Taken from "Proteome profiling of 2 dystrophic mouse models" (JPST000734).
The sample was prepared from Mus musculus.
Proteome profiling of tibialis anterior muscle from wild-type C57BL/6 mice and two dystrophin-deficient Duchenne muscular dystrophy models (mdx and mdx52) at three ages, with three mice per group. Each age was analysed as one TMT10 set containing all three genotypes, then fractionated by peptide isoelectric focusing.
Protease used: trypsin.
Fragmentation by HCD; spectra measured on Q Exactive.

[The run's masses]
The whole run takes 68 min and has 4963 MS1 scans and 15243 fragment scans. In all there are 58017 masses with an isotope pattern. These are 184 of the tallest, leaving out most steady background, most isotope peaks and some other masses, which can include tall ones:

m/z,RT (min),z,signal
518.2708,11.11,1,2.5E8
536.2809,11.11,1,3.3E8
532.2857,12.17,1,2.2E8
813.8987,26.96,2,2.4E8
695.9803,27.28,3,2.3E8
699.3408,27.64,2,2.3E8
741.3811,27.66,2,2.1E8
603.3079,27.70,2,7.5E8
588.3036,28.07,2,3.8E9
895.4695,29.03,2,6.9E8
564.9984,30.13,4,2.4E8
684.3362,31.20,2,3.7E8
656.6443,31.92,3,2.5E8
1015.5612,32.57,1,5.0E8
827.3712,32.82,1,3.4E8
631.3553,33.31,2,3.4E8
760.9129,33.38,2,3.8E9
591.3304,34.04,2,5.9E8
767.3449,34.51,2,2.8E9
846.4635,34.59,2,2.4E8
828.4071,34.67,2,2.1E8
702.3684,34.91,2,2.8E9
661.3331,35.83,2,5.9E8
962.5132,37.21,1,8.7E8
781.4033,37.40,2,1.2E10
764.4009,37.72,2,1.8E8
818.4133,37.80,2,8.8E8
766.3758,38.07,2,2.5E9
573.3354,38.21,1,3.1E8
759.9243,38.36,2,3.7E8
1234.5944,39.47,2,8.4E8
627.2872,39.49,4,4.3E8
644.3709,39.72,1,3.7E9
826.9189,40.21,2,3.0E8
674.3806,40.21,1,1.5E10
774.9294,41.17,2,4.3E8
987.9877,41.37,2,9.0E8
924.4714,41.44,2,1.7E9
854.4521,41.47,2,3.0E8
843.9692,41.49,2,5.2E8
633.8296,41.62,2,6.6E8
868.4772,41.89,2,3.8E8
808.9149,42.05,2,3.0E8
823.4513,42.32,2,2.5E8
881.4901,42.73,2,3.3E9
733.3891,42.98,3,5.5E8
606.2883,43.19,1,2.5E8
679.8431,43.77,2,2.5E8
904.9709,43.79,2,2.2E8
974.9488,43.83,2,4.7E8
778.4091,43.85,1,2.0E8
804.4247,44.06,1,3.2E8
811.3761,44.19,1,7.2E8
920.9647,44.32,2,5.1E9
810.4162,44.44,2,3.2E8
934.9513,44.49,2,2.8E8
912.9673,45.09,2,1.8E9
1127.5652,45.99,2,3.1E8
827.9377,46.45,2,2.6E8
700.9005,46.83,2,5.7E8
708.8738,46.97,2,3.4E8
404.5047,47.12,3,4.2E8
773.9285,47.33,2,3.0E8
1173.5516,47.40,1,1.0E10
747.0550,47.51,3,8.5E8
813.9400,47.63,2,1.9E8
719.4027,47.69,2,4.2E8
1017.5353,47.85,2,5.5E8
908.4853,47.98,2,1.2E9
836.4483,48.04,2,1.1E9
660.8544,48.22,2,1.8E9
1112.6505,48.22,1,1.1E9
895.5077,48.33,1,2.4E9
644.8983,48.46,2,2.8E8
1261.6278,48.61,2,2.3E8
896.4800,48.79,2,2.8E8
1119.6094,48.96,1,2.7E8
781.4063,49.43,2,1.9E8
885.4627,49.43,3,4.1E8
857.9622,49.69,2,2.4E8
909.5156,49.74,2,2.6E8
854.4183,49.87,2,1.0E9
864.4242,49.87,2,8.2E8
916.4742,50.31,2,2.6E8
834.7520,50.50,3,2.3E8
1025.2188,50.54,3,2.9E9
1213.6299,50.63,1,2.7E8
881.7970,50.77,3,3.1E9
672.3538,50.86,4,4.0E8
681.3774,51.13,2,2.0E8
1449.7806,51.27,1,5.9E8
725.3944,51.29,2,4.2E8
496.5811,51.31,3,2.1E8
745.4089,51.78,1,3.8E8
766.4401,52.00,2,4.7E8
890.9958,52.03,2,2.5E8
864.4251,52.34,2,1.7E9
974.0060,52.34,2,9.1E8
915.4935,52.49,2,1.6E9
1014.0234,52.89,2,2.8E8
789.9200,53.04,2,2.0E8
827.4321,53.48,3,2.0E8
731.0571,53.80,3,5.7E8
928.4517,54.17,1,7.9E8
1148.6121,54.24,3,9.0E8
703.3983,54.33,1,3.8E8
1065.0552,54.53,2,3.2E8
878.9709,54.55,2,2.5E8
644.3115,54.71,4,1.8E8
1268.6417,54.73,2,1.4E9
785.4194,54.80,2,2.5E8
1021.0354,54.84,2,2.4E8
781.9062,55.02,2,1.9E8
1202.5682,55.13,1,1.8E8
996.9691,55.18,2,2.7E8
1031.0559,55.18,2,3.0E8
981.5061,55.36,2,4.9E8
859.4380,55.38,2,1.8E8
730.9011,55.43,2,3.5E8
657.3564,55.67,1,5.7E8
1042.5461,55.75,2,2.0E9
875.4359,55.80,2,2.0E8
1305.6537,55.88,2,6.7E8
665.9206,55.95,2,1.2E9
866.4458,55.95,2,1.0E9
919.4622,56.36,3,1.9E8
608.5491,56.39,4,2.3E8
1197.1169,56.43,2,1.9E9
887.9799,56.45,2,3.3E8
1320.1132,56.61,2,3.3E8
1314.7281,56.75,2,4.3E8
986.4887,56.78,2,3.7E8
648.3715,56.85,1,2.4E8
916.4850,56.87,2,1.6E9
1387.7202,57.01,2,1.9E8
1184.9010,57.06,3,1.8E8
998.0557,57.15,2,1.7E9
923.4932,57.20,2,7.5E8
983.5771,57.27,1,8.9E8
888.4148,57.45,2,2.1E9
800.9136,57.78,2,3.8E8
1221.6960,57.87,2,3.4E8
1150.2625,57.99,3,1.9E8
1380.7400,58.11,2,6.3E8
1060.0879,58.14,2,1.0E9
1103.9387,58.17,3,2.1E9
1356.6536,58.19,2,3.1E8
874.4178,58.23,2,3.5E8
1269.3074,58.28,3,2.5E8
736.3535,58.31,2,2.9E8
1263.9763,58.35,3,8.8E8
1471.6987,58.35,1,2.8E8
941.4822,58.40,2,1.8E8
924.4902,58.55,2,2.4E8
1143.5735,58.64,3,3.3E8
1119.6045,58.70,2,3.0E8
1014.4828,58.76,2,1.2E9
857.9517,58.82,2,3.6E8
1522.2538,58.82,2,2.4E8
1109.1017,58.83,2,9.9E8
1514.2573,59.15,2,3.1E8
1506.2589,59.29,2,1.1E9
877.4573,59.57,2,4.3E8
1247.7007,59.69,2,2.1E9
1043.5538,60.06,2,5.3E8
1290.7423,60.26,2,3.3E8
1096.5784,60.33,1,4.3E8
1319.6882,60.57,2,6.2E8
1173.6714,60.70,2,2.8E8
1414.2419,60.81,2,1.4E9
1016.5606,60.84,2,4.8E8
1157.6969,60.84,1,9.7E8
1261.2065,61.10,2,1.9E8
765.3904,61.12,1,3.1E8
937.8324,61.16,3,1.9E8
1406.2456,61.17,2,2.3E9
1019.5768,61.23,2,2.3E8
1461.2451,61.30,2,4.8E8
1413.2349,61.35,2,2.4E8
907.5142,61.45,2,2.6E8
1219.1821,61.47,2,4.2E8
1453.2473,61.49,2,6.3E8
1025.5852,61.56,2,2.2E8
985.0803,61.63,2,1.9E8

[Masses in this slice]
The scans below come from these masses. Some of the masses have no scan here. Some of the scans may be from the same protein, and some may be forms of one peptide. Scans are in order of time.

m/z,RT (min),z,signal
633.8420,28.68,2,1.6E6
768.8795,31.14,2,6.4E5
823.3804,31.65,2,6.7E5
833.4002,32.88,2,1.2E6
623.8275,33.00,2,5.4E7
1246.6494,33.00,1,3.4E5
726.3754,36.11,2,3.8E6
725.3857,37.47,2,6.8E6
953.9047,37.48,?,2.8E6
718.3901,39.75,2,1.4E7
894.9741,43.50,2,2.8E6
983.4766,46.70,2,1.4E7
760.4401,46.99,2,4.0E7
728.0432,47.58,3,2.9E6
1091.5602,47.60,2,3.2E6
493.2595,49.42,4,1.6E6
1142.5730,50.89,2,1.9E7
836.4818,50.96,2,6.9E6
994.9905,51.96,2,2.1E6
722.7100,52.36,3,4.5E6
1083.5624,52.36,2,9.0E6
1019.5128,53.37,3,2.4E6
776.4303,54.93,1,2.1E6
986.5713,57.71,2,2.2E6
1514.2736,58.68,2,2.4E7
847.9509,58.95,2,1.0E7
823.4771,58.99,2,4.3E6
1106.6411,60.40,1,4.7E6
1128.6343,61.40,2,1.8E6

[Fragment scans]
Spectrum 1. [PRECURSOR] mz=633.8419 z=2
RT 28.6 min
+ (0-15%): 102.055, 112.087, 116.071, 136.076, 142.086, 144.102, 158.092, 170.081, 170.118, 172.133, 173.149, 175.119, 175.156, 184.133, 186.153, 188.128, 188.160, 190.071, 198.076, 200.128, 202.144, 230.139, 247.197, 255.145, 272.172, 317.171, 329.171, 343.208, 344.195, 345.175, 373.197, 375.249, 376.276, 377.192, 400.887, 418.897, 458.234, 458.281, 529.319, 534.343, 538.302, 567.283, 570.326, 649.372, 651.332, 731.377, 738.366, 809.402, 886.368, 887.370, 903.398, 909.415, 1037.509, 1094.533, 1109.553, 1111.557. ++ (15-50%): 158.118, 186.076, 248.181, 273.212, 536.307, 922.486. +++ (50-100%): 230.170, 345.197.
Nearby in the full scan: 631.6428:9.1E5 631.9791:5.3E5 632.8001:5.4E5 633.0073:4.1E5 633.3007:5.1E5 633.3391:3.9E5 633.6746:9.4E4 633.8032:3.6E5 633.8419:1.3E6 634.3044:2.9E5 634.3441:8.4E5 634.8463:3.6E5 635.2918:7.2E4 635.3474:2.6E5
Interpreted peaks: {"345.197": "b_1+", "230.170": "cleaved tag", "536.307": "y_2+", "922.486": "y_6+", "376.276": "y_1+", "731.377": "b_5+", "458.281": "b_2+", "809.402": "y_5+", "738.366": "y_4+", "529.319": "b_3+", "651.332": "y_3+"}
Candidate: (tmt)-N(deam)IASDC(cam)K(tmt) (99%)
Protein: Nebulin (Neb, A0A571BF58)

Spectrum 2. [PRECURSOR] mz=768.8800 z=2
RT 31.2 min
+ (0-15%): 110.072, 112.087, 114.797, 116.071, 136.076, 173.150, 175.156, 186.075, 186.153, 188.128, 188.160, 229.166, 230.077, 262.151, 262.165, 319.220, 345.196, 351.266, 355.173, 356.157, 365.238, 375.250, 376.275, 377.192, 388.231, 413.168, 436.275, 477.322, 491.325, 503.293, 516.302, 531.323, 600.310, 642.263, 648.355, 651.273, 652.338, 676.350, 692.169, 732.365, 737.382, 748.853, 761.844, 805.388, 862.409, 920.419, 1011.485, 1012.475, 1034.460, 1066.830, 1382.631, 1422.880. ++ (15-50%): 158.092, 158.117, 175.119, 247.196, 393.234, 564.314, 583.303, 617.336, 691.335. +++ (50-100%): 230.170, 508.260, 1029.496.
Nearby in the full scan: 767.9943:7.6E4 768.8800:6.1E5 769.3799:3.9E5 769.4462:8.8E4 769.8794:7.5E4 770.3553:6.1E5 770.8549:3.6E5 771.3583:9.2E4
Interpreted peaks: {"508.260": "b_2+", "230.170": "cleaved tag", "1029.496": "y_9+", "617.336": "y_5+", "175.119": "y_1+", "393.234": "b_1+", "158.092": "y_1-NH3+", "920.419": "b_6+", "365.238": "a_1+", "732.365": "y_6+", "1034.460": "b_7+", "1011.485": "y_9-H2O+", "1012.475": "y_9-NH3+", "413.168": "internal DPAE", "805.388": "b_5+", "262.151": "y_2+", "230.077": "internal DN", "112.087": "imm. R-NH3", "136.076": "imm. Y", "503.293": "y_4+", "676.350": "b_4+", "600.310": "y_5-NH3+", "648.355": "a_4+"}
Candidate: (tmt)-YDPAEDNIQSR (99%)
Protein: Nebulin (Neb, A0A571BF58)

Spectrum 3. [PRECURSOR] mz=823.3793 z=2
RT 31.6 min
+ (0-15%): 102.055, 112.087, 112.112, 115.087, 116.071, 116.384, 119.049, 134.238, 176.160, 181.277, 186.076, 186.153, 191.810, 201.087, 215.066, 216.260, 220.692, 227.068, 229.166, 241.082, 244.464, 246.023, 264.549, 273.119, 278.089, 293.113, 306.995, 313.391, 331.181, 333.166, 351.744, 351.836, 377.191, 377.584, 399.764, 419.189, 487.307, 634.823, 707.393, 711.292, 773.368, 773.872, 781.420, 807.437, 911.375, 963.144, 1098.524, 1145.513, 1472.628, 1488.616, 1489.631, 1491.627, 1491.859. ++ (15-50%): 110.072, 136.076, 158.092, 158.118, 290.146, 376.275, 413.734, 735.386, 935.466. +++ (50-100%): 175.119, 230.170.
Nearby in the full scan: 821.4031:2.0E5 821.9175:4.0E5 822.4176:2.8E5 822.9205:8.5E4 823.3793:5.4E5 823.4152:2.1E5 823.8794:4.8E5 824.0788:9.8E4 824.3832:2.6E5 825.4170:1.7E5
Interpreted peaks: {"175.119": "y_1+", "230.170": "cleaved tag", "136.076": "imm. Y", "290.146": "y_2+", "735.386": "b_3+", "935.466": "b_5+", "158.092": "y_1-NH3+", "273.119": "y_2-NH3+", "911.375": "y_7+", "711.292": "y_5+", "419.189": "y_3+", "112.087": "imm. R-NH3", "707.393": "a_3+", "1098.524": "b_6+", "293.113": "internal EY", "201.087": "internal AE", "102.055": "imm. E"}
Candidate: (tmt)-NYK(succ)AEYEEDR (90%)
Protein: Nebulin (Neb, A0A571BF58)

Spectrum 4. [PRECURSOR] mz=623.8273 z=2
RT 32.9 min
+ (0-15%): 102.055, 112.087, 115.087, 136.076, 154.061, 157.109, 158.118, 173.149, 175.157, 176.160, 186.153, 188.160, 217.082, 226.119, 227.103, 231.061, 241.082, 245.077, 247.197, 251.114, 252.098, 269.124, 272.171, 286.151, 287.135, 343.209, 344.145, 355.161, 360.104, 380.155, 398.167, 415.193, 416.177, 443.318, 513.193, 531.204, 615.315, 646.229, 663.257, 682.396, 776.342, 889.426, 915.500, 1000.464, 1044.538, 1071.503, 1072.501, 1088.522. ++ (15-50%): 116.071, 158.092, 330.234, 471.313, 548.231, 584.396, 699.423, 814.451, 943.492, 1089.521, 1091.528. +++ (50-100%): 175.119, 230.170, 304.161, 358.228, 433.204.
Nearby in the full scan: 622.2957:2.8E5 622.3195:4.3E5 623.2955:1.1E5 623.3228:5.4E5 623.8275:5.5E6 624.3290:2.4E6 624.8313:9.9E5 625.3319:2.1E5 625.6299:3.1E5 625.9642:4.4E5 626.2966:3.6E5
Interpreted peaks: {"175.119": "y_1+", "304.161": "y_2+", "358.228": "b_1+", "230.170": "cleaved tag", "433.204": "y_3+", "814.451": "b_5+", "471.313": "b_2+", "548.231": "y_4+", "699.423": "b_4+", "330.234": "a_1+", "158.092": "y_1-NH3+", "584.396": "b_3+", "943.492": "b_6+", "102.055": "imm. E", "112.087": "imm. R-NH3", "889.426": "y_7+", "287.135": "y_2-NH3+", "443.318": "a_2+", "415.193": "y_3-H2O+", "776.342": "y_6+", "286.151": "y_2-H2O+", "157.109": "y_1-H2O+", "915.500": "a_6+", "245.077": "internal DE", "663.257": "y_5+", "231.061": "internal DD", "531.204": "y_4-NH3+", "416.177": "y_3-NH3+", "615.315": "precursor-NH3++", "360.104": "internal DDE", "217.082": "internal DE-CO", "646.229": "y_5-NH3+", "682.396": "b_4-NH3+", "344.145": "internal LDD"}
Candidate: (tmt)-QLLDDEER (99%)
Protein: Extended synaptotagmin-1 (Esyt1, Q3U7R1)

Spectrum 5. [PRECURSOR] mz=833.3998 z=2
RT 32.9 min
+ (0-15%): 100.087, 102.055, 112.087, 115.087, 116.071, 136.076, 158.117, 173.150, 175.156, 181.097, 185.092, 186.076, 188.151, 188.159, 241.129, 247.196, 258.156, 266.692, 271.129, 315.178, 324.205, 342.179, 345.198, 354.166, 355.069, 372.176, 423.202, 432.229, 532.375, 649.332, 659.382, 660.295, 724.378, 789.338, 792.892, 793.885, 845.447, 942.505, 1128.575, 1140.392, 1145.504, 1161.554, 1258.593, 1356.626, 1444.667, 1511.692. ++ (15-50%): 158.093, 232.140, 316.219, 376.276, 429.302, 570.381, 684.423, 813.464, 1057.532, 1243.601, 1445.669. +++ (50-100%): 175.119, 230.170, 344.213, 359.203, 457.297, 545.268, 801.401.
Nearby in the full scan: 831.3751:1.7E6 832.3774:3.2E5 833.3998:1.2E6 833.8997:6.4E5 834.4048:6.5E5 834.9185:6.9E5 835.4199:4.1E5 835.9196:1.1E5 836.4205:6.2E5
Interpreted peaks: {"344.213": "b_1+", "359.203": "y_3-CH4SO+", "230.170": "cleaved tag", "457.297": "b_2+", "175.119": "y_1+", "545.268": "y_5-CH4SO+", "801.401": "precursor-CH4SO++", "429.302": "a_2+", "570.381": "b_3+", "1057.532": "b_7+", "158.093": "y_1-NH3+", "316.219": "a_1+", "1243.601": "b_9+", "684.423": "b_4+", "813.464": "b_5+", "1145.504": "y_10-CH4SO+", "942.505": "b_6+", "423.202": "y_3+", "789.338": "y_7-CH4SO+", "112.087": "imm. R-NH3", "258.156": "y_2-CH4SO+", "660.295": "y_6-CH4SO+", "1128.575": "b_8+", "102.055": "imm. E", "1258.593": "y_11-CH4SO+"}
Candidate: (tmt)-NIINEEDADTM(ox)R (99%)
Protein: Remodeling and spacing factor 1 (Rsf1, E9PWW9)

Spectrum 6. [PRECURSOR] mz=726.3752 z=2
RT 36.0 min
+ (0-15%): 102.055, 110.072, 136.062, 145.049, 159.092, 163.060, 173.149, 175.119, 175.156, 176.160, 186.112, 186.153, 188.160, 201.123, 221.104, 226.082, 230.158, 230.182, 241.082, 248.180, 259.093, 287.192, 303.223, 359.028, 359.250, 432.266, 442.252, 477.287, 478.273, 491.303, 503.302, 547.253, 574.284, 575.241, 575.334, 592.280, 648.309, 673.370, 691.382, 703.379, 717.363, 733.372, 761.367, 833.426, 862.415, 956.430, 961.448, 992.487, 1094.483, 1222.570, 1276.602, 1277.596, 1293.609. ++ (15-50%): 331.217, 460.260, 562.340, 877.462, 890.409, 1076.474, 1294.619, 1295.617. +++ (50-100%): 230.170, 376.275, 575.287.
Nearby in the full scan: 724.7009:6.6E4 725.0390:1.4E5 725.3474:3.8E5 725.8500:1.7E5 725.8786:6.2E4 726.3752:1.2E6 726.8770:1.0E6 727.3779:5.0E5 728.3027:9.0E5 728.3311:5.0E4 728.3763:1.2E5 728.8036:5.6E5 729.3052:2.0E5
Interpreted peaks: {"230.170": "cleaved tag", "376.275": "y_1+", "575.287": "b_3+", "877.462": "y_5+", "562.340": "y_3+", "890.409": "b_5+", "460.260": "b_2+", "1076.474": "b_7+", "331.217": "b_1+", "491.303": "y_2+", "303.223": "a_1+", "102.055": "imm. E", "761.367": "b_4+", "691.382": "y_4+", "432.266": "a_2+", "862.415": "a_5+", "961.448": "b_6+", "717.363": "precursor-H2O++", "359.250": "y_1-NH3+", "992.487": "y_6+", "673.370": "y_4-H2O+", "159.092": "imm. W", "733.372": "a_4+", "442.252": "b_2-H2O+"}
Candidate: (tmt)-TEDWEADK(tmt) (99%)
Protein: Nebulin (Neb, A0A571BF58)

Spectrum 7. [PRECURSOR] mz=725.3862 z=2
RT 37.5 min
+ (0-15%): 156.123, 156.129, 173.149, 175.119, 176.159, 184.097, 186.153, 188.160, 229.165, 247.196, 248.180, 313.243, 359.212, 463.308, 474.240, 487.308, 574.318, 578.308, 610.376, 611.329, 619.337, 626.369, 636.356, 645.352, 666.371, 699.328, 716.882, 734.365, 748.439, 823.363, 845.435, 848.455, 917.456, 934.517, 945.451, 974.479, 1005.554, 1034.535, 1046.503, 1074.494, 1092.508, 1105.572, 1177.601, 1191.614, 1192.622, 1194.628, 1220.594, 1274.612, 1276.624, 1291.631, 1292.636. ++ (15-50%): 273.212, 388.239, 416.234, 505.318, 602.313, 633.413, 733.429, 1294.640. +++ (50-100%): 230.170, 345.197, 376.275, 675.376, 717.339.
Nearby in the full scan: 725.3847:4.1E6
Interpreted peaks: {"230.170": "cleaved tag", "345.197": "b_1+", "717.339": "b_4+", "376.275": "y_1+", "416.234": "b_2+", "733.429": "y_3+", "388.239": "a_2+", "505.318": "y_2+", "602.313": "b_3+", "574.318": "a_3+", "848.455": "y_4+", "1105.572": "y_6+", "945.451": "b_5+", "1074.494": "b_6+", "1034.535": "y_5+", "487.308": "y_2-H2O+", "917.456": "a_5+", "699.328": "b_4-H2O+", "1046.503": "a_6+"}
Candidate: (tmt)-DAWDK(succ)EK(tmt) (90%)
Protein: Nebulin (Neb, A0A571BF58)

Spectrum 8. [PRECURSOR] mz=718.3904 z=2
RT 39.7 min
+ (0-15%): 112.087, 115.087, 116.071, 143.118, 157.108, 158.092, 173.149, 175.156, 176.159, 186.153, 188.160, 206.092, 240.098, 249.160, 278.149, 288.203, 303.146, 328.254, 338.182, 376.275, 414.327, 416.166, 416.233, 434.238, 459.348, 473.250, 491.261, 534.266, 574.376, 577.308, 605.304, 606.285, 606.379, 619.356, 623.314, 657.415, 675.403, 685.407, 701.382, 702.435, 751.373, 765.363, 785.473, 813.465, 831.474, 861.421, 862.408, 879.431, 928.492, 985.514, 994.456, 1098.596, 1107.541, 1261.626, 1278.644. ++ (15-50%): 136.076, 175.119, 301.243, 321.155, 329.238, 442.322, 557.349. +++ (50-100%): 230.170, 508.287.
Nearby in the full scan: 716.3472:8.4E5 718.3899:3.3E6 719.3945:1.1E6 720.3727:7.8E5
Interpreted peaks: {"508.287": "y_4+", "230.170": "cleaved tag", "557.349": "b_3+", "329.238": "b_1+", "175.119": "y_1+", "136.076": "imm. Y", "301.243": "a_1+", "321.155": "y_2-NH3+", "442.322": "b_2+", "928.492": "b_6+", "623.314": "y_5+", "879.431": "y_7+", "158.092": "y_1-NH3+", "685.407": "b_4+", "813.465": "b_5+", "491.261": "y_4-NH3+", "985.514": "b_7+", "862.408": "y_7-NH3+", "112.087": "imm. R-NH3", "1107.541": "y_9+", "338.182": "y_2+", "606.285": "y_5-NH3+", "414.327": "a_2+", "157.108": "y_1-H2O+", "657.415": "a_4+", "994.456": "y_8+", "785.473": "a_5+", "434.238": "y_3-NH3+", "1098.596": "b_8+", "751.373": "y_6+"}
Candidate: (tmt)-VIDQQN(deam)GLYR (99%)
Protein: Replication protein A 70 kDa DNA-binding subunit (Rpa1, Q8VEE4)

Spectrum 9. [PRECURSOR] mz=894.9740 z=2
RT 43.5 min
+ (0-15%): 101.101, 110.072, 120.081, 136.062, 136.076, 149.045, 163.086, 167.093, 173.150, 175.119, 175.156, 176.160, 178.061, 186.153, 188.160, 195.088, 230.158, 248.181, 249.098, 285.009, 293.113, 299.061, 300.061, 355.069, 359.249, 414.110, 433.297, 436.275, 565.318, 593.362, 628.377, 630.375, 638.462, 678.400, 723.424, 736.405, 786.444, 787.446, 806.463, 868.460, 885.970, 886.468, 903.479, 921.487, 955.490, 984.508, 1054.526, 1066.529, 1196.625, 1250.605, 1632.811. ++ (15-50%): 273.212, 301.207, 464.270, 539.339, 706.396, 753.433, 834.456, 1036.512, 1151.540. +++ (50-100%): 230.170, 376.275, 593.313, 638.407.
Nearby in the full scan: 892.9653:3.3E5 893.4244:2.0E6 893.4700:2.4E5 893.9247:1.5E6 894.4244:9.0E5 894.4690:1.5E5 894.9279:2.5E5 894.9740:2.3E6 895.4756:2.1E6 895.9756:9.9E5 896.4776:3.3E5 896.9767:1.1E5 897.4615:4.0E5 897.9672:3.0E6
Interpreted peaks: {"230.170": "cleaved tag", "638.407": "y_3+", "593.313": "b_3+", "376.275": "y_1+", "539.339": "y_2+", "301.207": "b_1+", "464.270": "b_2+", "753.433": "y_4+", "273.212": "a_1+", "706.396": "b_4+", "834.456": "b_5+", "1036.512": "b_7+", "1151.540": "b_8+", "565.318": "a_3+", "436.275": "a_2+", "955.490": "y_6+", "293.113": "internal YE", "136.076": "imm. Y", "678.400": "a_4+", "736.405": "y_4-NH3+", "1250.605": "b_9+", "1066.529": "y_7-NH3+", "886.468": "precursor-NH3++", "921.487": "b_6+", "1196.625": "y_8+", "806.463": "a_5+", "868.460": "y_5+", "885.970": "precursor-H2O++", "903.479": "b_6-H2O+", "359.249": "y_1-NH3+"}
Candidate: (tmt)-AYELQSDN(deam)VYK(tmt) (99%)
Protein: Nebulin (Neb, A0A571BF58)

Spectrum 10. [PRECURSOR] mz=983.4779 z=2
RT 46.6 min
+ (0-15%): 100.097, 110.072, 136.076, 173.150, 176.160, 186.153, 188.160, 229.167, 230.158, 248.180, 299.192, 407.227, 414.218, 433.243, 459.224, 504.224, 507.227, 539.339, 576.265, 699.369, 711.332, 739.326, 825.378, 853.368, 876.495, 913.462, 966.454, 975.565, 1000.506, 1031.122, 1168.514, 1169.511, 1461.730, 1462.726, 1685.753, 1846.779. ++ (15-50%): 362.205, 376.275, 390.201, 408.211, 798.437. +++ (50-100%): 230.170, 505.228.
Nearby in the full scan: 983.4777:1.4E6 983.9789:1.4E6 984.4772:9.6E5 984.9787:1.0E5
Interpreted peaks: {"505.228": "b_2+", "230.170": "cleaved tag", "390.201": "b_1+", "376.275": "y_1+", "362.205": "a_1+", "798.437": "y_4+", "699.369": "y_3+", "539.339": "y_2+", "576.265": "b_3+", "1462.726": "y_10+ 13C", "853.368": "b_5+", "1461.730": "y_10+", "136.076": "imm. Y", "913.462": "y_5+", "739.326": "b_4+", "966.454": "b_6+", "711.332": "a_4+", "1168.514": "b_8+", "825.378": "a_5+"}
Candidate: (tmt)-C(cam)N(deam)AYNISDVC(cam)YK(tmt) (99%)
Protein: Nebulin (Neb, A0A571BF58)

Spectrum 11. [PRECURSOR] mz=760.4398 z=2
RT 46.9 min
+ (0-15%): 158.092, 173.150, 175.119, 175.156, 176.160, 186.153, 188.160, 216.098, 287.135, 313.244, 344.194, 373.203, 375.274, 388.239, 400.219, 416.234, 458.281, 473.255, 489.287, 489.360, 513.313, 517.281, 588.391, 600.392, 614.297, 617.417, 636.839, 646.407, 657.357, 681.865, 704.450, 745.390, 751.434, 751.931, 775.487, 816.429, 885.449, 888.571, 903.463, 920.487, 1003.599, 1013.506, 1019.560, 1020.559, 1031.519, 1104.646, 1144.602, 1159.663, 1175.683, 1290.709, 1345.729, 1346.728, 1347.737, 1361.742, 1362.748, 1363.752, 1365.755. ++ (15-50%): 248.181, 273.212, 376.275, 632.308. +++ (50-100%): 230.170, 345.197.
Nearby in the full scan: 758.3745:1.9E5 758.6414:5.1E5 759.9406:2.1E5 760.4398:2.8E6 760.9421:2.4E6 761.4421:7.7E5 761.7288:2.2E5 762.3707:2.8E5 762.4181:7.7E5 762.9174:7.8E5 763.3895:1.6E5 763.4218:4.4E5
Interpreted peaks: {"345.197": "b_1+", "230.170": "cleaved tag", "376.275": "y_1+", "632.308": "b_4+", "1175.683": "y_9+", "489.360": "y_2+", "704.450": "y_4+", "888.571": "y_6+", "775.487": "y_5+", "416.234": "b_2+", "745.390": "b_5+", "1031.519": "b_8+", "816.429": "b_6+", "617.417": "y_3+", "903.463": "b_7+", "885.449": "b_7-H2O+", "1144.602": "b_9+", "600.392": "y_3-NH3+", "517.281": "b_3+", "1013.506": "b_8-H2O+", "751.931": "precursor-NH3++", "216.098": "internal SQ", "1104.646": "y_8+", "614.297": "b_4-H2O+", "1003.599": "y_7+", "751.434": "precursor-H2O++", "489.287": "a_3+", "388.239": "a_2+", "287.135": "internal ASQ", "400.219": "internal IASQ"}
Candidate: (tmt)-N(deam)ATDIASQIK(tmt) (99%)
Protein: Nebulin (Neb, A0A571BF58)

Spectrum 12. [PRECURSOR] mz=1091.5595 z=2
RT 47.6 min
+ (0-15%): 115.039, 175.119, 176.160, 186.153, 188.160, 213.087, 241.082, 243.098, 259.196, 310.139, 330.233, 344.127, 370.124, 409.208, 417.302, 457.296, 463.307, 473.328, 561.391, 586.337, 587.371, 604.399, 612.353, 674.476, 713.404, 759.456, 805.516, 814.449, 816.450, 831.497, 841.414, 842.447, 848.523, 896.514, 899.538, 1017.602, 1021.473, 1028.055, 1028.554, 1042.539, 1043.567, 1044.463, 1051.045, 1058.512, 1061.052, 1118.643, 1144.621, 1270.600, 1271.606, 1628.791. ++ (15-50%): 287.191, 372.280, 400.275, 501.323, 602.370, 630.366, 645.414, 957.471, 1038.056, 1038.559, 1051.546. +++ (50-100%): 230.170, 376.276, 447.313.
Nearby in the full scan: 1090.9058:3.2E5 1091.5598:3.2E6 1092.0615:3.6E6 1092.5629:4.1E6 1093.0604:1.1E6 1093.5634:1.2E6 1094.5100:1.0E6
Interpreted peaks: {"447.313": "y_2+", "230.170": "cleaved tag", "376.276": "y_1+", "957.471": "b_7-CH4SO+", "287.191": "b_1+", "630.366": "b_4+", "372.280": "a_2+", "400.275": "b_2+", "501.323": "b_3+", "602.370": "a_4+", "213.087": "internal PD", "842.447": "b_6-CH4SO+", "713.404": "b_5-CH4SO+", "259.196": "a_1+", "831.497": "y_5-NH3+", "587.371": "y_3-NH3+", "473.328": "a_3+", "1270.600": "b_10-CH4SO+", "1043.567": "y_7-NH3+", "344.127": "internal PDM", "1144.621": "y_8-NH3+", "1021.473": "b_7+", "612.353": "b_4-H2O+", "848.523": "y_5+", "604.399": "y_3+"}
Candidate: (tmt)-GLTEM(ox)EDTPDMLR(cit)AK(tmt) (90%)
Protein: Nebulin (Neb, A0A571BF58)

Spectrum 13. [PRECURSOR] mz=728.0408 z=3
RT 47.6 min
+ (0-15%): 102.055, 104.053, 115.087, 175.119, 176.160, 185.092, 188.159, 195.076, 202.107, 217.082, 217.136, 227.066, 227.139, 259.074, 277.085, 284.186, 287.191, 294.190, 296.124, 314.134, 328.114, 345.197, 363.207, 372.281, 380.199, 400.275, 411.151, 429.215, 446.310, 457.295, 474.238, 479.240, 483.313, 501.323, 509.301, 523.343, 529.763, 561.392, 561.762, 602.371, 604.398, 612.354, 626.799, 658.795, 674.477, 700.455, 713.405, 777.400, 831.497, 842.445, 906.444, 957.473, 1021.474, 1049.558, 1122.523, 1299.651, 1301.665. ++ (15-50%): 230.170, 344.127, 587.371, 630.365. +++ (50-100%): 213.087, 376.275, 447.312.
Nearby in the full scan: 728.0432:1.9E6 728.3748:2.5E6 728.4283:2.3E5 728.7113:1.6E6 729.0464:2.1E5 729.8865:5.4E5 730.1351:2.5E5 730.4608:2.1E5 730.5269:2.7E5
Interpreted peaks: {"447.312": "y_2+", "376.275": "y_1+", "230.170": "cleaved tag", "630.365": "b_4+", "344.127": "internal PDM", "400.275": "b_2+", "957.473": "b_7-CH4SO+", "501.323": "b_3+", "777.400": "b_5+", "906.444": "b_6+", "842.445": "b_6-CH4SO+", "713.405": "b_5-CH4SO+", "1021.474": "b_7+", "1122.523": "b_8+", "287.191": "b_1+", "102.055": "imm. E", "483.313": "b_3-H2O+", "372.281": "a_2+", "104.053": "imm. M", "314.134": "internal DTP", "602.371": "a_4+", "612.354": "b_4-H2O+", "296.124": "internal DTP-H2O"}
Candidate: (tmt)-GLTEM(ox)EDTPDMLRAK(tmt) as its M+1 isotope (90%)
Protein: Nebulin (Neb, A0A571BF58)

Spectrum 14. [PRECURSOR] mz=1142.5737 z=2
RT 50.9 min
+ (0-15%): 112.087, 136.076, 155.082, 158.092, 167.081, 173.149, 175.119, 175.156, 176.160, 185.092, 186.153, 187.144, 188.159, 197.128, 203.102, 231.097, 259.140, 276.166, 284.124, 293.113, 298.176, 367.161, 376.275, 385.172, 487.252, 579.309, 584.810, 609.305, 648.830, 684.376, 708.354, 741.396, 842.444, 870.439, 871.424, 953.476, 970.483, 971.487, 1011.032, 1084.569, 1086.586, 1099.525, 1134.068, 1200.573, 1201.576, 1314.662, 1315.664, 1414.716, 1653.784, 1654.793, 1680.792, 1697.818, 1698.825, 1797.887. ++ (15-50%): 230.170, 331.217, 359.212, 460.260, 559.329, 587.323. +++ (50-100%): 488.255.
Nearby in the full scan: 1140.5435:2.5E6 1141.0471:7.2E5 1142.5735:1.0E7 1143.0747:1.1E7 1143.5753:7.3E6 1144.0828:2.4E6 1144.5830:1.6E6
Interpreted peaks: {"488.255": "b_2+", "359.212": "b_1+", "587.323": "b_3+", "460.260": "a_2+", "230.170": "cleaved tag", "559.329": "a_3+", "331.217": "a_1+", "1698.825": "y_15+ 13C", "579.309": "y_5+", "1697.818": "y_15+", "175.119": "y_1+", "971.487": "b_7+", "284.124": "internal PGE", "870.439": "b_6+", "970.483": "y_8+", "136.076": "imm. Y", "1414.716": "y_12+", "185.092": "internal TT-H2O", "1201.576": "y_10+ 13C", "385.172": "internal PGET", "155.082": "internal PG", "158.092": "y_1-NH3+", "1200.573": "y_10+", "259.140": "y_2-NH3+", "1315.664": "b_10+ 13C", "953.476": "b_7-H2O+", "231.097": "internal ET", "1134.068": "precursor-NH3++", "1314.662": "b_10+", "203.102": "internal TT", "708.354": "y_6+", "741.396": "b_5+", "112.087": "imm. R-NH3", "197.128": "internal VP", "842.444": "a_6+", "276.166": "y_2+", "1680.792": "y_15-NH3+", "293.113": "internal YE", "1099.525": "y_9+", "684.376": "b_4+", "1084.569": "b_8+"}
Candidate: (tmt)-EEVPGETITEVYETTTTR (99%)
Protein: Nebulin (Neb, A0A571BF58)

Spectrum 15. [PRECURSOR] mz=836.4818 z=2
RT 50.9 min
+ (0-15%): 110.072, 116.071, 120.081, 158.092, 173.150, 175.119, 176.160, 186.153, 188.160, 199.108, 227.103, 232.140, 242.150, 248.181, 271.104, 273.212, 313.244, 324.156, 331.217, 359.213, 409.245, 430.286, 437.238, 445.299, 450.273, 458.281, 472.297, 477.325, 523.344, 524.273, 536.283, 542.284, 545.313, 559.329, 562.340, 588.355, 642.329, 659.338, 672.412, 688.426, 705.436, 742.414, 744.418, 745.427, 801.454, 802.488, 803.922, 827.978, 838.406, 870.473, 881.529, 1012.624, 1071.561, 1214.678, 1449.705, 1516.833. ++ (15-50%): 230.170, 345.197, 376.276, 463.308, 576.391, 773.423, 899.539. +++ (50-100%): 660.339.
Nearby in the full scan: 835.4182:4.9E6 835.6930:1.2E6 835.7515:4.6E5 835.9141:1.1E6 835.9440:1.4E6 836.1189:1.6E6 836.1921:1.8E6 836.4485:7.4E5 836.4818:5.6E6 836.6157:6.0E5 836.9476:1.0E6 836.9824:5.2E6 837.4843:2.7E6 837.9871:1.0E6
Interpreted peaks: {"660.339": "b_4+", "899.539": "y_6+", "230.170": "cleaved tag", "345.197": "b_1+", "773.423": "b_5+", "376.276": "y_1+", "463.308": "y_2+", "576.391": "y_3+", "458.281": "b_2+", "802.488": "y_5+", "1012.624": "y_7+", "545.313": "b_3+", "430.286": "a_2+", "642.329": "b_4-H2O+", "745.427": "a_5+", "324.156": "internal PPE", "705.436": "y_4+", "450.273": "y_6++", "870.473": "b_6+", "437.238": "internal LPPE", "881.529": "y_6-H2O+", "524.273": "internal PPELS", "445.299": "y_2-H2O+", "199.108": "internal PE-CO", "227.103": "internal PE", "1214.678": "y_9+"}
Candidate: (tmt)-DISDLPPELSK(tmt) (99%)
Protein: Leucine-rich repeat-containing protein 39 (Lrrc39, Q8BGI7)

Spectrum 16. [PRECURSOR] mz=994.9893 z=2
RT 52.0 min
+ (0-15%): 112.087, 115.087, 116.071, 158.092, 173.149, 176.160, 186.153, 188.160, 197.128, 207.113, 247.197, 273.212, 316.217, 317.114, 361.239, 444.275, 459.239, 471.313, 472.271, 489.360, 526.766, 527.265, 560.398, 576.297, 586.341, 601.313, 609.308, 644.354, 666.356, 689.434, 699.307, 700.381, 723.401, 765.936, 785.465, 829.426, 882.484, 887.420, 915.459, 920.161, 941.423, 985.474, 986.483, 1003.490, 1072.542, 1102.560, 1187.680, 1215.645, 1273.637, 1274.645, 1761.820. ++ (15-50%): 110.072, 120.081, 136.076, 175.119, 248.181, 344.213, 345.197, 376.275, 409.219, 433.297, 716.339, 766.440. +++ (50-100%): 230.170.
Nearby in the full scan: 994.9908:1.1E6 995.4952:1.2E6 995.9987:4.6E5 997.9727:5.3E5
Interpreted peaks: {"230.170": "cleaved tag", "716.339": "b_4+", "409.219": "y_3+", "175.119": "y_1+", "344.213": "b_1+", "120.081": "imm. F", "136.076": "imm. Y", "158.092": "y_1-NH3+", "1274.645": "y_11+ 13C", "601.313": "b_3+", "1273.637": "y_11+", "472.271": "b_2+", "444.275": "a_2+", "112.087": "imm. R-NH3", "1003.490": "b_7+", "1215.645": "b_9+", "829.426": "b_5+", "985.474": "b_7-H2O+", "699.307": "b_4-NH3+", "887.420": "y_7+", "1102.560": "b_8+", "316.217": "a_1+"}
Candidate: (tmt)-NQEN(deam)ISSVLYSDSFR (99%)
Protein: Nebulin (Neb, A0A571BF58)

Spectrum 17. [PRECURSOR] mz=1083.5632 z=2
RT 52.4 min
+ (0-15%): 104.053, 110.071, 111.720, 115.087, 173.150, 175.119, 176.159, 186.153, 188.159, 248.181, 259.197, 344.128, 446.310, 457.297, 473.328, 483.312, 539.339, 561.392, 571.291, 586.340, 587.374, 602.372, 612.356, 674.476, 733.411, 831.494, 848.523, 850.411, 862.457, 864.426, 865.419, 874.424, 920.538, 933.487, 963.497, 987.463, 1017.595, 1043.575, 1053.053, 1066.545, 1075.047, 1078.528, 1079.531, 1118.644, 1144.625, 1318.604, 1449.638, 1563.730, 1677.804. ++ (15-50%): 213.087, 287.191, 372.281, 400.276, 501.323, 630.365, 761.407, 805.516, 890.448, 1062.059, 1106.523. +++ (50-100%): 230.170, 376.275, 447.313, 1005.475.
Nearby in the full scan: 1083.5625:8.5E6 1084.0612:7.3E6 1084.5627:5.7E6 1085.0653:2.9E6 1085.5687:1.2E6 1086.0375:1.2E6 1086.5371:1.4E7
Interpreted peaks: {"447.313": "y_2+", "230.170": "cleaved tag", "1005.475": "b_7+", "376.275": "y_1+", "630.365": "b_4+", "287.191": "b_1+", "400.276": "b_2+", "372.281": "a_2+", "501.323": "b_3+", "890.448": "b_6+", "761.407": "b_5+", "1106.523": "b_8+", "213.087": "internal PD", "602.372": "a_4+", "1318.604": "b_10+", "259.197": "a_1+", "344.128": "internal PDM", "473.328": "a_3+", "862.457": "a_6+", "733.411": "a_5+", "612.356": "b_4-H2O+", "987.463": "b_7-H2O+", "483.312": "b_3-H2O+", "1449.638": "b_11+", "874.424": "y_13-H2O++", "1079.531": "a_8+ 13C", "1078.528": "a_8+", "104.053": "imm. M"}
Candidate: (tmt)-GLTEMEDTPDMLRAK(tmt) as its M+1 isotope (90%)
Protein: Nebulin (Neb, A0A571BF58)

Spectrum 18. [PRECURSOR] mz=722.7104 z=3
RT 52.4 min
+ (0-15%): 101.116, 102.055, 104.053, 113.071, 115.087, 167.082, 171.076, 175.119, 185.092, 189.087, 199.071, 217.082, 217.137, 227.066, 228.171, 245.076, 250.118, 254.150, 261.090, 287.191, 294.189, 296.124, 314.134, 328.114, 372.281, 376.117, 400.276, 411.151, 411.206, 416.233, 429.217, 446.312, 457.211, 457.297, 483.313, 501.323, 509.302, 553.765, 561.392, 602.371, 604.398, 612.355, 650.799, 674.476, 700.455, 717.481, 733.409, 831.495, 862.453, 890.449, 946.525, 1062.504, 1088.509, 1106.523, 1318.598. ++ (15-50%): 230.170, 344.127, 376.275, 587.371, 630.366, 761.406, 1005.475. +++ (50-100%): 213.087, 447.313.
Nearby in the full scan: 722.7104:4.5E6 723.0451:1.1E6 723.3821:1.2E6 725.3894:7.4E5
Interpreted peaks: {"447.313": "y_2+", "213.087": "internal PD", "376.275": "y_1+", "630.366": "b_4+", "230.170": "cleaved tag", "1005.475": "b_7+", "344.127": "internal PDM", "761.406": "b_5+", "890.449": "b_6+", "104.053": "imm. M", "501.323": "b_3+", "185.092": "internal PD-CO", "1106.523": "b_8+", "217.082": "internal DT", "400.276": "b_2+", "102.055": "imm. E", "227.066": "internal ED-H2O", "314.134": "internal DTP", "602.371": "a_4+", "376.117": "internal MED", "287.191": "b_1+", "261.090": "internal EM", "372.281": "a_2+", "457.211": "internal PDML", "245.076": "internal ED", "189.087": "internal DT-CO", "1088.509": "b_8-H2O+", "612.355": "b_4-H2O+", "862.453": "a_6+", "483.313": "b_3-H2O+", "199.071": "internal DT-H2O", "733.409": "a_5+", "1318.598": "b_10+", "296.124": "internal DTP-H2O"}
Candidate: (tmt)-GLTEMEDTPDMLRAK(tmt) as its M+1 isotope (90%)
Protein: Nebulin (Neb, A0A571BF58)

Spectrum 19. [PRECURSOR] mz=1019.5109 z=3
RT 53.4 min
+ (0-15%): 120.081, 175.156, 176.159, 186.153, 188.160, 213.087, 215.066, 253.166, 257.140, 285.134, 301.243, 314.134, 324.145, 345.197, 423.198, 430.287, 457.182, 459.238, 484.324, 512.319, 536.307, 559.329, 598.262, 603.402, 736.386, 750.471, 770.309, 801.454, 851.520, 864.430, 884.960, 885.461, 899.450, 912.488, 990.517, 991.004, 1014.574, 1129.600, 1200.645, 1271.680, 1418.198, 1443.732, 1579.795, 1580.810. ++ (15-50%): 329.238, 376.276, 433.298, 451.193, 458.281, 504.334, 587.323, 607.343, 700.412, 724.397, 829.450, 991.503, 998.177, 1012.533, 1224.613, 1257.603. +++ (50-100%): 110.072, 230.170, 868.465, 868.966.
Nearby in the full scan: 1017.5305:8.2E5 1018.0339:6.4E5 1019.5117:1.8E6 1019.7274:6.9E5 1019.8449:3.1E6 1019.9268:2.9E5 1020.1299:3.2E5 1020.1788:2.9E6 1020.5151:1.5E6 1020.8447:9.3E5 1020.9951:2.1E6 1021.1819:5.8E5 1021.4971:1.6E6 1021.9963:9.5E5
Interpreted peaks: {"230.170": "cleaved tag", "868.966": "y_12++ 13C", "868.465": "y_12++", "376.276": "y_1+", "587.323": "b_3+", "1012.533": "y_6+", "1257.603": "b_9-CH4SO+", "607.343": "y_3+", "458.281": "b_2+", "829.450": "b_5+", "998.177": "precursor-CH4SO+++", "329.238": "b_1+", "1224.613": "y_8+", "700.412": "b_4+", "301.243": "a_1+", "512.319": "internal IRLE", "536.307": "y_2+", "559.329": "a_3+", "736.386": "y_4+", "801.454": "a_5+", "912.488": "b_6-CH4SO+", "430.287": "a_2+", "899.450": "y_5+"}
Candidate: (tmt)-VEELEM(ox)TEDIRLEPDLYEAC(cam)K(tmt) (99%)
Protein: Golgi apparatus protein 1 (Glg1, Q61543)

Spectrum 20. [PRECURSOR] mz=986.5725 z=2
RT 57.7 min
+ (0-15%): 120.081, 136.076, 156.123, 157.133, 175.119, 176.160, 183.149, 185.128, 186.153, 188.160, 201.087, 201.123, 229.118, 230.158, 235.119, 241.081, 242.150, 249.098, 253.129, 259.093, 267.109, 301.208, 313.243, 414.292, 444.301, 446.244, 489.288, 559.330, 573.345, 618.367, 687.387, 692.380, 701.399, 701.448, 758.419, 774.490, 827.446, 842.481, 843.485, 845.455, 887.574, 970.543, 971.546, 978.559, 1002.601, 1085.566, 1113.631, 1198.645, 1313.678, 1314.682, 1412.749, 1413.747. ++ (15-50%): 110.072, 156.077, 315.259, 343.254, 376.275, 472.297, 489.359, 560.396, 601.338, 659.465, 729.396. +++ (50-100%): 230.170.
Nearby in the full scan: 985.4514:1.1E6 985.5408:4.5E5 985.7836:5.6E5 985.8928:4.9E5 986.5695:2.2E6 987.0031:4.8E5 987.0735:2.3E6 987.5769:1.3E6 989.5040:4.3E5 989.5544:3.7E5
Interpreted peaks: {"230.170": "cleaved tag", "376.275": "y_1+", "472.297": "b_2+", "659.465": "y_4+", "729.396": "b_4+", "601.338": "b_3+", "343.254": "b_1+", "489.359": "y_2+", "560.396": "y_3+", "315.259": "a_1+", "1085.566": "b_7+", "887.574": "y_6+", "444.301": "a_2+", "1314.682": "b_9+ 13C", "1313.678": "b_9+", "842.481": "b_5+", "971.546": "b_6+ 13C", "970.543": "b_6+", "573.345": "a_3+", "241.081": "internal EE-H2O", "701.399": "a_4+", "774.490": "y_5+", "1002.601": "y_7+", "259.093": "internal EE", "1413.747": "b_10+ 13C", "157.133": "internal AL-CO", "201.123": "internal DL-CO", "185.128": "internal AL", "229.118": "internal DL", "1412.749": "b_10+", "242.150": "internal QL", "1198.645": "b_8+", "1113.631": "y_8-NH3+"}
Candidate: (tmt)-LEEQLQDLDVALK(tmt) (99%)
Protein: Remodeling and spacing factor 1 (Rsf1, E9PWW9)

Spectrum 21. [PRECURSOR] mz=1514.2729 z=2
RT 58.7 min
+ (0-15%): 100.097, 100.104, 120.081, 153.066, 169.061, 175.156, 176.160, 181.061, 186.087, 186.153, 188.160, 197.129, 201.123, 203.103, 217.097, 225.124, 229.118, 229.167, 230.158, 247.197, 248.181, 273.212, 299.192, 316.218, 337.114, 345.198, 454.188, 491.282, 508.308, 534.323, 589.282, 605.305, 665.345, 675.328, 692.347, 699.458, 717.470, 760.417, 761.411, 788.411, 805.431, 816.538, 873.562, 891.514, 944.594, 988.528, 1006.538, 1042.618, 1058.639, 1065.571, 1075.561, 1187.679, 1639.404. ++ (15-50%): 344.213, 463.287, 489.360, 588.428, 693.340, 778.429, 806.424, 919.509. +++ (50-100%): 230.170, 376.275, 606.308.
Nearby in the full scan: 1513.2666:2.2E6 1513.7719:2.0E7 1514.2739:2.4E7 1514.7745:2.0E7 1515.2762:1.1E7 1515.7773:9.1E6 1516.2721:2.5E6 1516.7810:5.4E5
Interpreted peaks: {"606.308": "b_3+", "230.170": "cleaved tag", "376.275": "y_1+", "693.340": "b_4+", "344.213": "b_1+", "806.424": "b_5+", "489.360": "y_2+", "919.509": "b_6+", "778.429": "a_5+", "588.428": "y_3+", "463.287": "a_2+", "316.218": "a_1+", "717.470": "y_4+", "491.282": "b_2+", "873.562": "y_6+", "675.328": "b_4-H2O+", "788.411": "b_5-H2O+", "891.514": "a_6+", "665.345": "a_4+", "1058.639": "y_8+", "120.081": "imm. F", "1006.538": "b_7+", "944.594": "y_7+", "988.528": "b_7-H2O+", "186.087": "internal NA", "589.282": "b_3-NH3+", "1187.679": "y_9+", "201.123": "internal SL", "816.538": "y_5+", "229.118": "internal VE", "1075.561": "b_8-H2O+", "699.458": "y_4-H2O+"}
Candidate: (tmt)-NFDSLISSNC(cam)TEELENAGVEVLK(tmt) as its M+1 isotope (98%)
Protein: Glutathione reductase, mitochondrial (Gsr, P47791)

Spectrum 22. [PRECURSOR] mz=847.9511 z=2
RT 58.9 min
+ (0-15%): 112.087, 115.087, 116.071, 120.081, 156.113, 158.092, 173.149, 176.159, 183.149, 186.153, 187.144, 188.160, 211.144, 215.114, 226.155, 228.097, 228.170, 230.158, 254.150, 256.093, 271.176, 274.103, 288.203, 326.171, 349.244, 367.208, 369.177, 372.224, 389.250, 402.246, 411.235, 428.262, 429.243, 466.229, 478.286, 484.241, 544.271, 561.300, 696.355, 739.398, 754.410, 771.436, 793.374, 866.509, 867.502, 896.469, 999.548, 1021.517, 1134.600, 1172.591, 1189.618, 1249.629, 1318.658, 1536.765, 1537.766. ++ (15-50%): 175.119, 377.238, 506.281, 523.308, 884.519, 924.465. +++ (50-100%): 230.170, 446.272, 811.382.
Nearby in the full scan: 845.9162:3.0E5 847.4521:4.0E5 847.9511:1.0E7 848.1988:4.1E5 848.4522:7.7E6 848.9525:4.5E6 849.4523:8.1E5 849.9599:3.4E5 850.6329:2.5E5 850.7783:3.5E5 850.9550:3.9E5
Interpreted peaks: {"446.272": "y_4+", "811.382": "b_4+", "230.170": "cleaved tag", "175.119": "y_1+", "884.519": "y_8+", "377.238": "b_1+", "506.281": "b_2+", "924.465": "b_5+", "349.244": "a_1+", "428.262": "y_4-H2O+", "326.171": "internal DLP", "696.355": "b_3+", "271.176": "y_2-NH3+", "478.286": "a_2+", "158.092": "y_1-NH3+", "771.436": "y_7+", "183.149": "internal LP-CO", "429.243": "y_4-NH3+", "1249.629": "b_8+", "211.144": "internal LP", "288.203": "y_2+", "1189.618": "y_10+", "999.548": "y_9+", "896.469": "a_5+", "754.410": "y_7-NH3+", "120.081": "imm. F", "866.509": "y_8-H2O+", "256.093": "internal DGT-H2O", "561.300": "y_5+", "544.271": "y_5-NH3+", "112.087": "imm. R-NH3", "1318.658": "y_11+", "274.103": "internal DGT", "1021.517": "b_6+", "793.374": "b_4-H2O+", "1134.600": "b_7+", "372.224": "y_3-NH3+", "1172.591": "y_10-NH3+", "389.250": "y_3+", "484.241": "internal PLDGT"}
Candidate: (tmt)-FEW(kyn)DLPLDGTLR (90%)
Protein: Extended synaptotagmin-1 (Esyt1, Q3U7R1)

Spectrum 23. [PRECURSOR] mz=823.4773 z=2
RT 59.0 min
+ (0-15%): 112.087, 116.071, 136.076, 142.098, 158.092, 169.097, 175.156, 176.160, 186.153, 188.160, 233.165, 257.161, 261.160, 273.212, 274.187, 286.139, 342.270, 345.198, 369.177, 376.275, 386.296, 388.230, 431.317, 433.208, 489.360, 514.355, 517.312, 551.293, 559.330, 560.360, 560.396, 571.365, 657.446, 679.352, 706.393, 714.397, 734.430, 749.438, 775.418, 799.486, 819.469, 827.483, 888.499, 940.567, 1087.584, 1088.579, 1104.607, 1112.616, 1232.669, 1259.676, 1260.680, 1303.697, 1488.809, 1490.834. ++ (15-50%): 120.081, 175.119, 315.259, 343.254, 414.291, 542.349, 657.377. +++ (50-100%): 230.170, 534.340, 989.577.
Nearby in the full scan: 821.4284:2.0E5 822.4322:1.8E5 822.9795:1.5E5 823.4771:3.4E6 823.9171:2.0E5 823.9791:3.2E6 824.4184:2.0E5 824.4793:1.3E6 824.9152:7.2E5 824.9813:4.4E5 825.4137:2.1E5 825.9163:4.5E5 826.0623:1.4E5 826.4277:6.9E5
Interpreted peaks: {"230.170": "cleaved tag", "534.340": "y_4+", "989.577": "y_9+", "657.377": "b_4+", "343.254": "b_1+", "175.119": "y_1+", "315.259": "a_1+", "414.291": "b_2+", "542.349": "b_3+", "120.081": "imm. F", "1112.616": "b_9+", "827.483": "b_6+", "257.161": "y_2-NH3+", "714.397": "b_5+", "1104.607": "y_10+", "233.165": "internal FI-CO", "158.092": "y_1-NH3+", "514.355": "a_3+", "274.187": "y_2+", "261.160": "internal FI", "386.296": "a_2+", "706.393": "y_6+", "1303.697": "y_12+", "517.312": "y_4-NH3+", "112.087": "imm. R-NH3", "286.139": "internal N(deam)GI", "1260.680": "b_10+ 13C", "433.208": "internal LGDF", "819.469": "y_7+", "1232.669": "y_11+", "799.486": "a_6+", "1259.676": "b_10+", "1087.584": "y_10-NH3+", "940.567": "b_7+"}
Candidate: (tmt)-IAQN(deam)GILGDFIVR (99%)
Protein: Inter-alpha-trypsin inhibitor heavy chain H5 (Itih5, Q8BJD1)

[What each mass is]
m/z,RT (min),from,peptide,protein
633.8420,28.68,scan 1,(tmt)-N(deam)IASDC(cam)K(tmt),Neb
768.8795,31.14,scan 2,(tmt)-YDPAEDNIQSR,Neb
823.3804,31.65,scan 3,(tmt)-NYK(succ)AEYEEDR,Neb
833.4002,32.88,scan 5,(tmt)-NIINEEDADTM(ox)R,Rsf1
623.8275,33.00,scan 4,(tmt)-QLLDDEER,Esyt1
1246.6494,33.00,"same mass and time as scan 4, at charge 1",(tmt)-QLLDDEER,Esyt1
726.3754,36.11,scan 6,(tmt)-TEDWEADK(tmt),Neb
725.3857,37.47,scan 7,(tmt)-DAWDK(succ)EK(tmt),Neb
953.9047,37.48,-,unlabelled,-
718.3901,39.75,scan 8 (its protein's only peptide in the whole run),(tmt)-VIDQQN(deam)GLYR,Rpa1 (rests on one peptide)
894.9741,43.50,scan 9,(tmt)-AYELQSDN(deam)VYK(tmt),Neb
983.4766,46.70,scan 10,(tmt)-C(cam)N(deam)AYNISDVC(cam)YK(tmt),Neb
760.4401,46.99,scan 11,(tmt)-N(deam)ATDIASQIK(tmt),Neb
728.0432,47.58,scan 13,(tmt)-GLTEM(ox)EDTPDMLRAK(tmt) as its M+1 isotope,Neb
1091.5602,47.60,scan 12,(tmt)-GLTEM(ox)EDTPDMLR(cit)AK(tmt),Neb
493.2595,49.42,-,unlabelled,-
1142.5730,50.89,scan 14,(tmt)-EEVPGETITEVYETTTTR,Neb
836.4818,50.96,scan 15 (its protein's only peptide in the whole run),(tmt)-DISDLPPELSK(tmt),Lrrc39 (rests on one peptide)
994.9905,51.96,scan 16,(tmt)-NQEN(deam)ISSVLYSDSFR,Neb
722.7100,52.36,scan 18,(tmt)-GLTEMEDTPDMLRAK(tmt) as its M+1 isotope,Neb
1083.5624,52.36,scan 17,(tmt)-GLTEMEDTPDMLRAK(tmt) as its M+1 isotope,Neb
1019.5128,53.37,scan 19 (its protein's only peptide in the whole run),(tmt)-VEELEM(ox)TEDIRLEPDLYEAC(cam)K(tmt),Glg1 (rests on one peptide)
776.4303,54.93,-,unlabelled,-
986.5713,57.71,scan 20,(tmt)-LEEQLQDLDVALK(tmt),Rsf1
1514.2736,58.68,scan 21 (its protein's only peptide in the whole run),(tmt)-NFDSLISSNC(cam)TEELENAGVEVLK(tmt) as its M+1 isotope,Gsr (rests on one peptide)
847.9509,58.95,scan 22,(tmt)-FEW(kyn)DLPLDGTLR,Esyt1
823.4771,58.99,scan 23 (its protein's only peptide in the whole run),(tmt)-IAQN(deam)GILGDFIVR,Itih5 (rests on one peptide)
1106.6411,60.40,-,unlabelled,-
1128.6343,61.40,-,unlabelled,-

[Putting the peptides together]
- Scans 1, 2, 3, 6, 7, 9, 10, 11, 12, 13, 14, 16, 17 and 18: 11 peptides of Nebulin (Neb, A0A571BF58). These scans cover residues 21-38, 203-210, 452-461, 1281-1292, 1564-1570, 4342-4352, 4421-4427, 6745-6759, 6798-6807, 7245-7259 and 7363-7373 of its 7523 residues.
- Scans 4 and 22: 2 peptides of Extended synaptotagmin-1 (Esyt1, Q3U7R1). These scans cover residues 97-104 and 1029-1040 of its 1092 residues.
- Scans 5 and 20: 2 peptides of Remodeling and spacing factor 1 (Rsf1, E9PWW9). These scans cover residues 144-155 and 950-962 of its 1441 residues.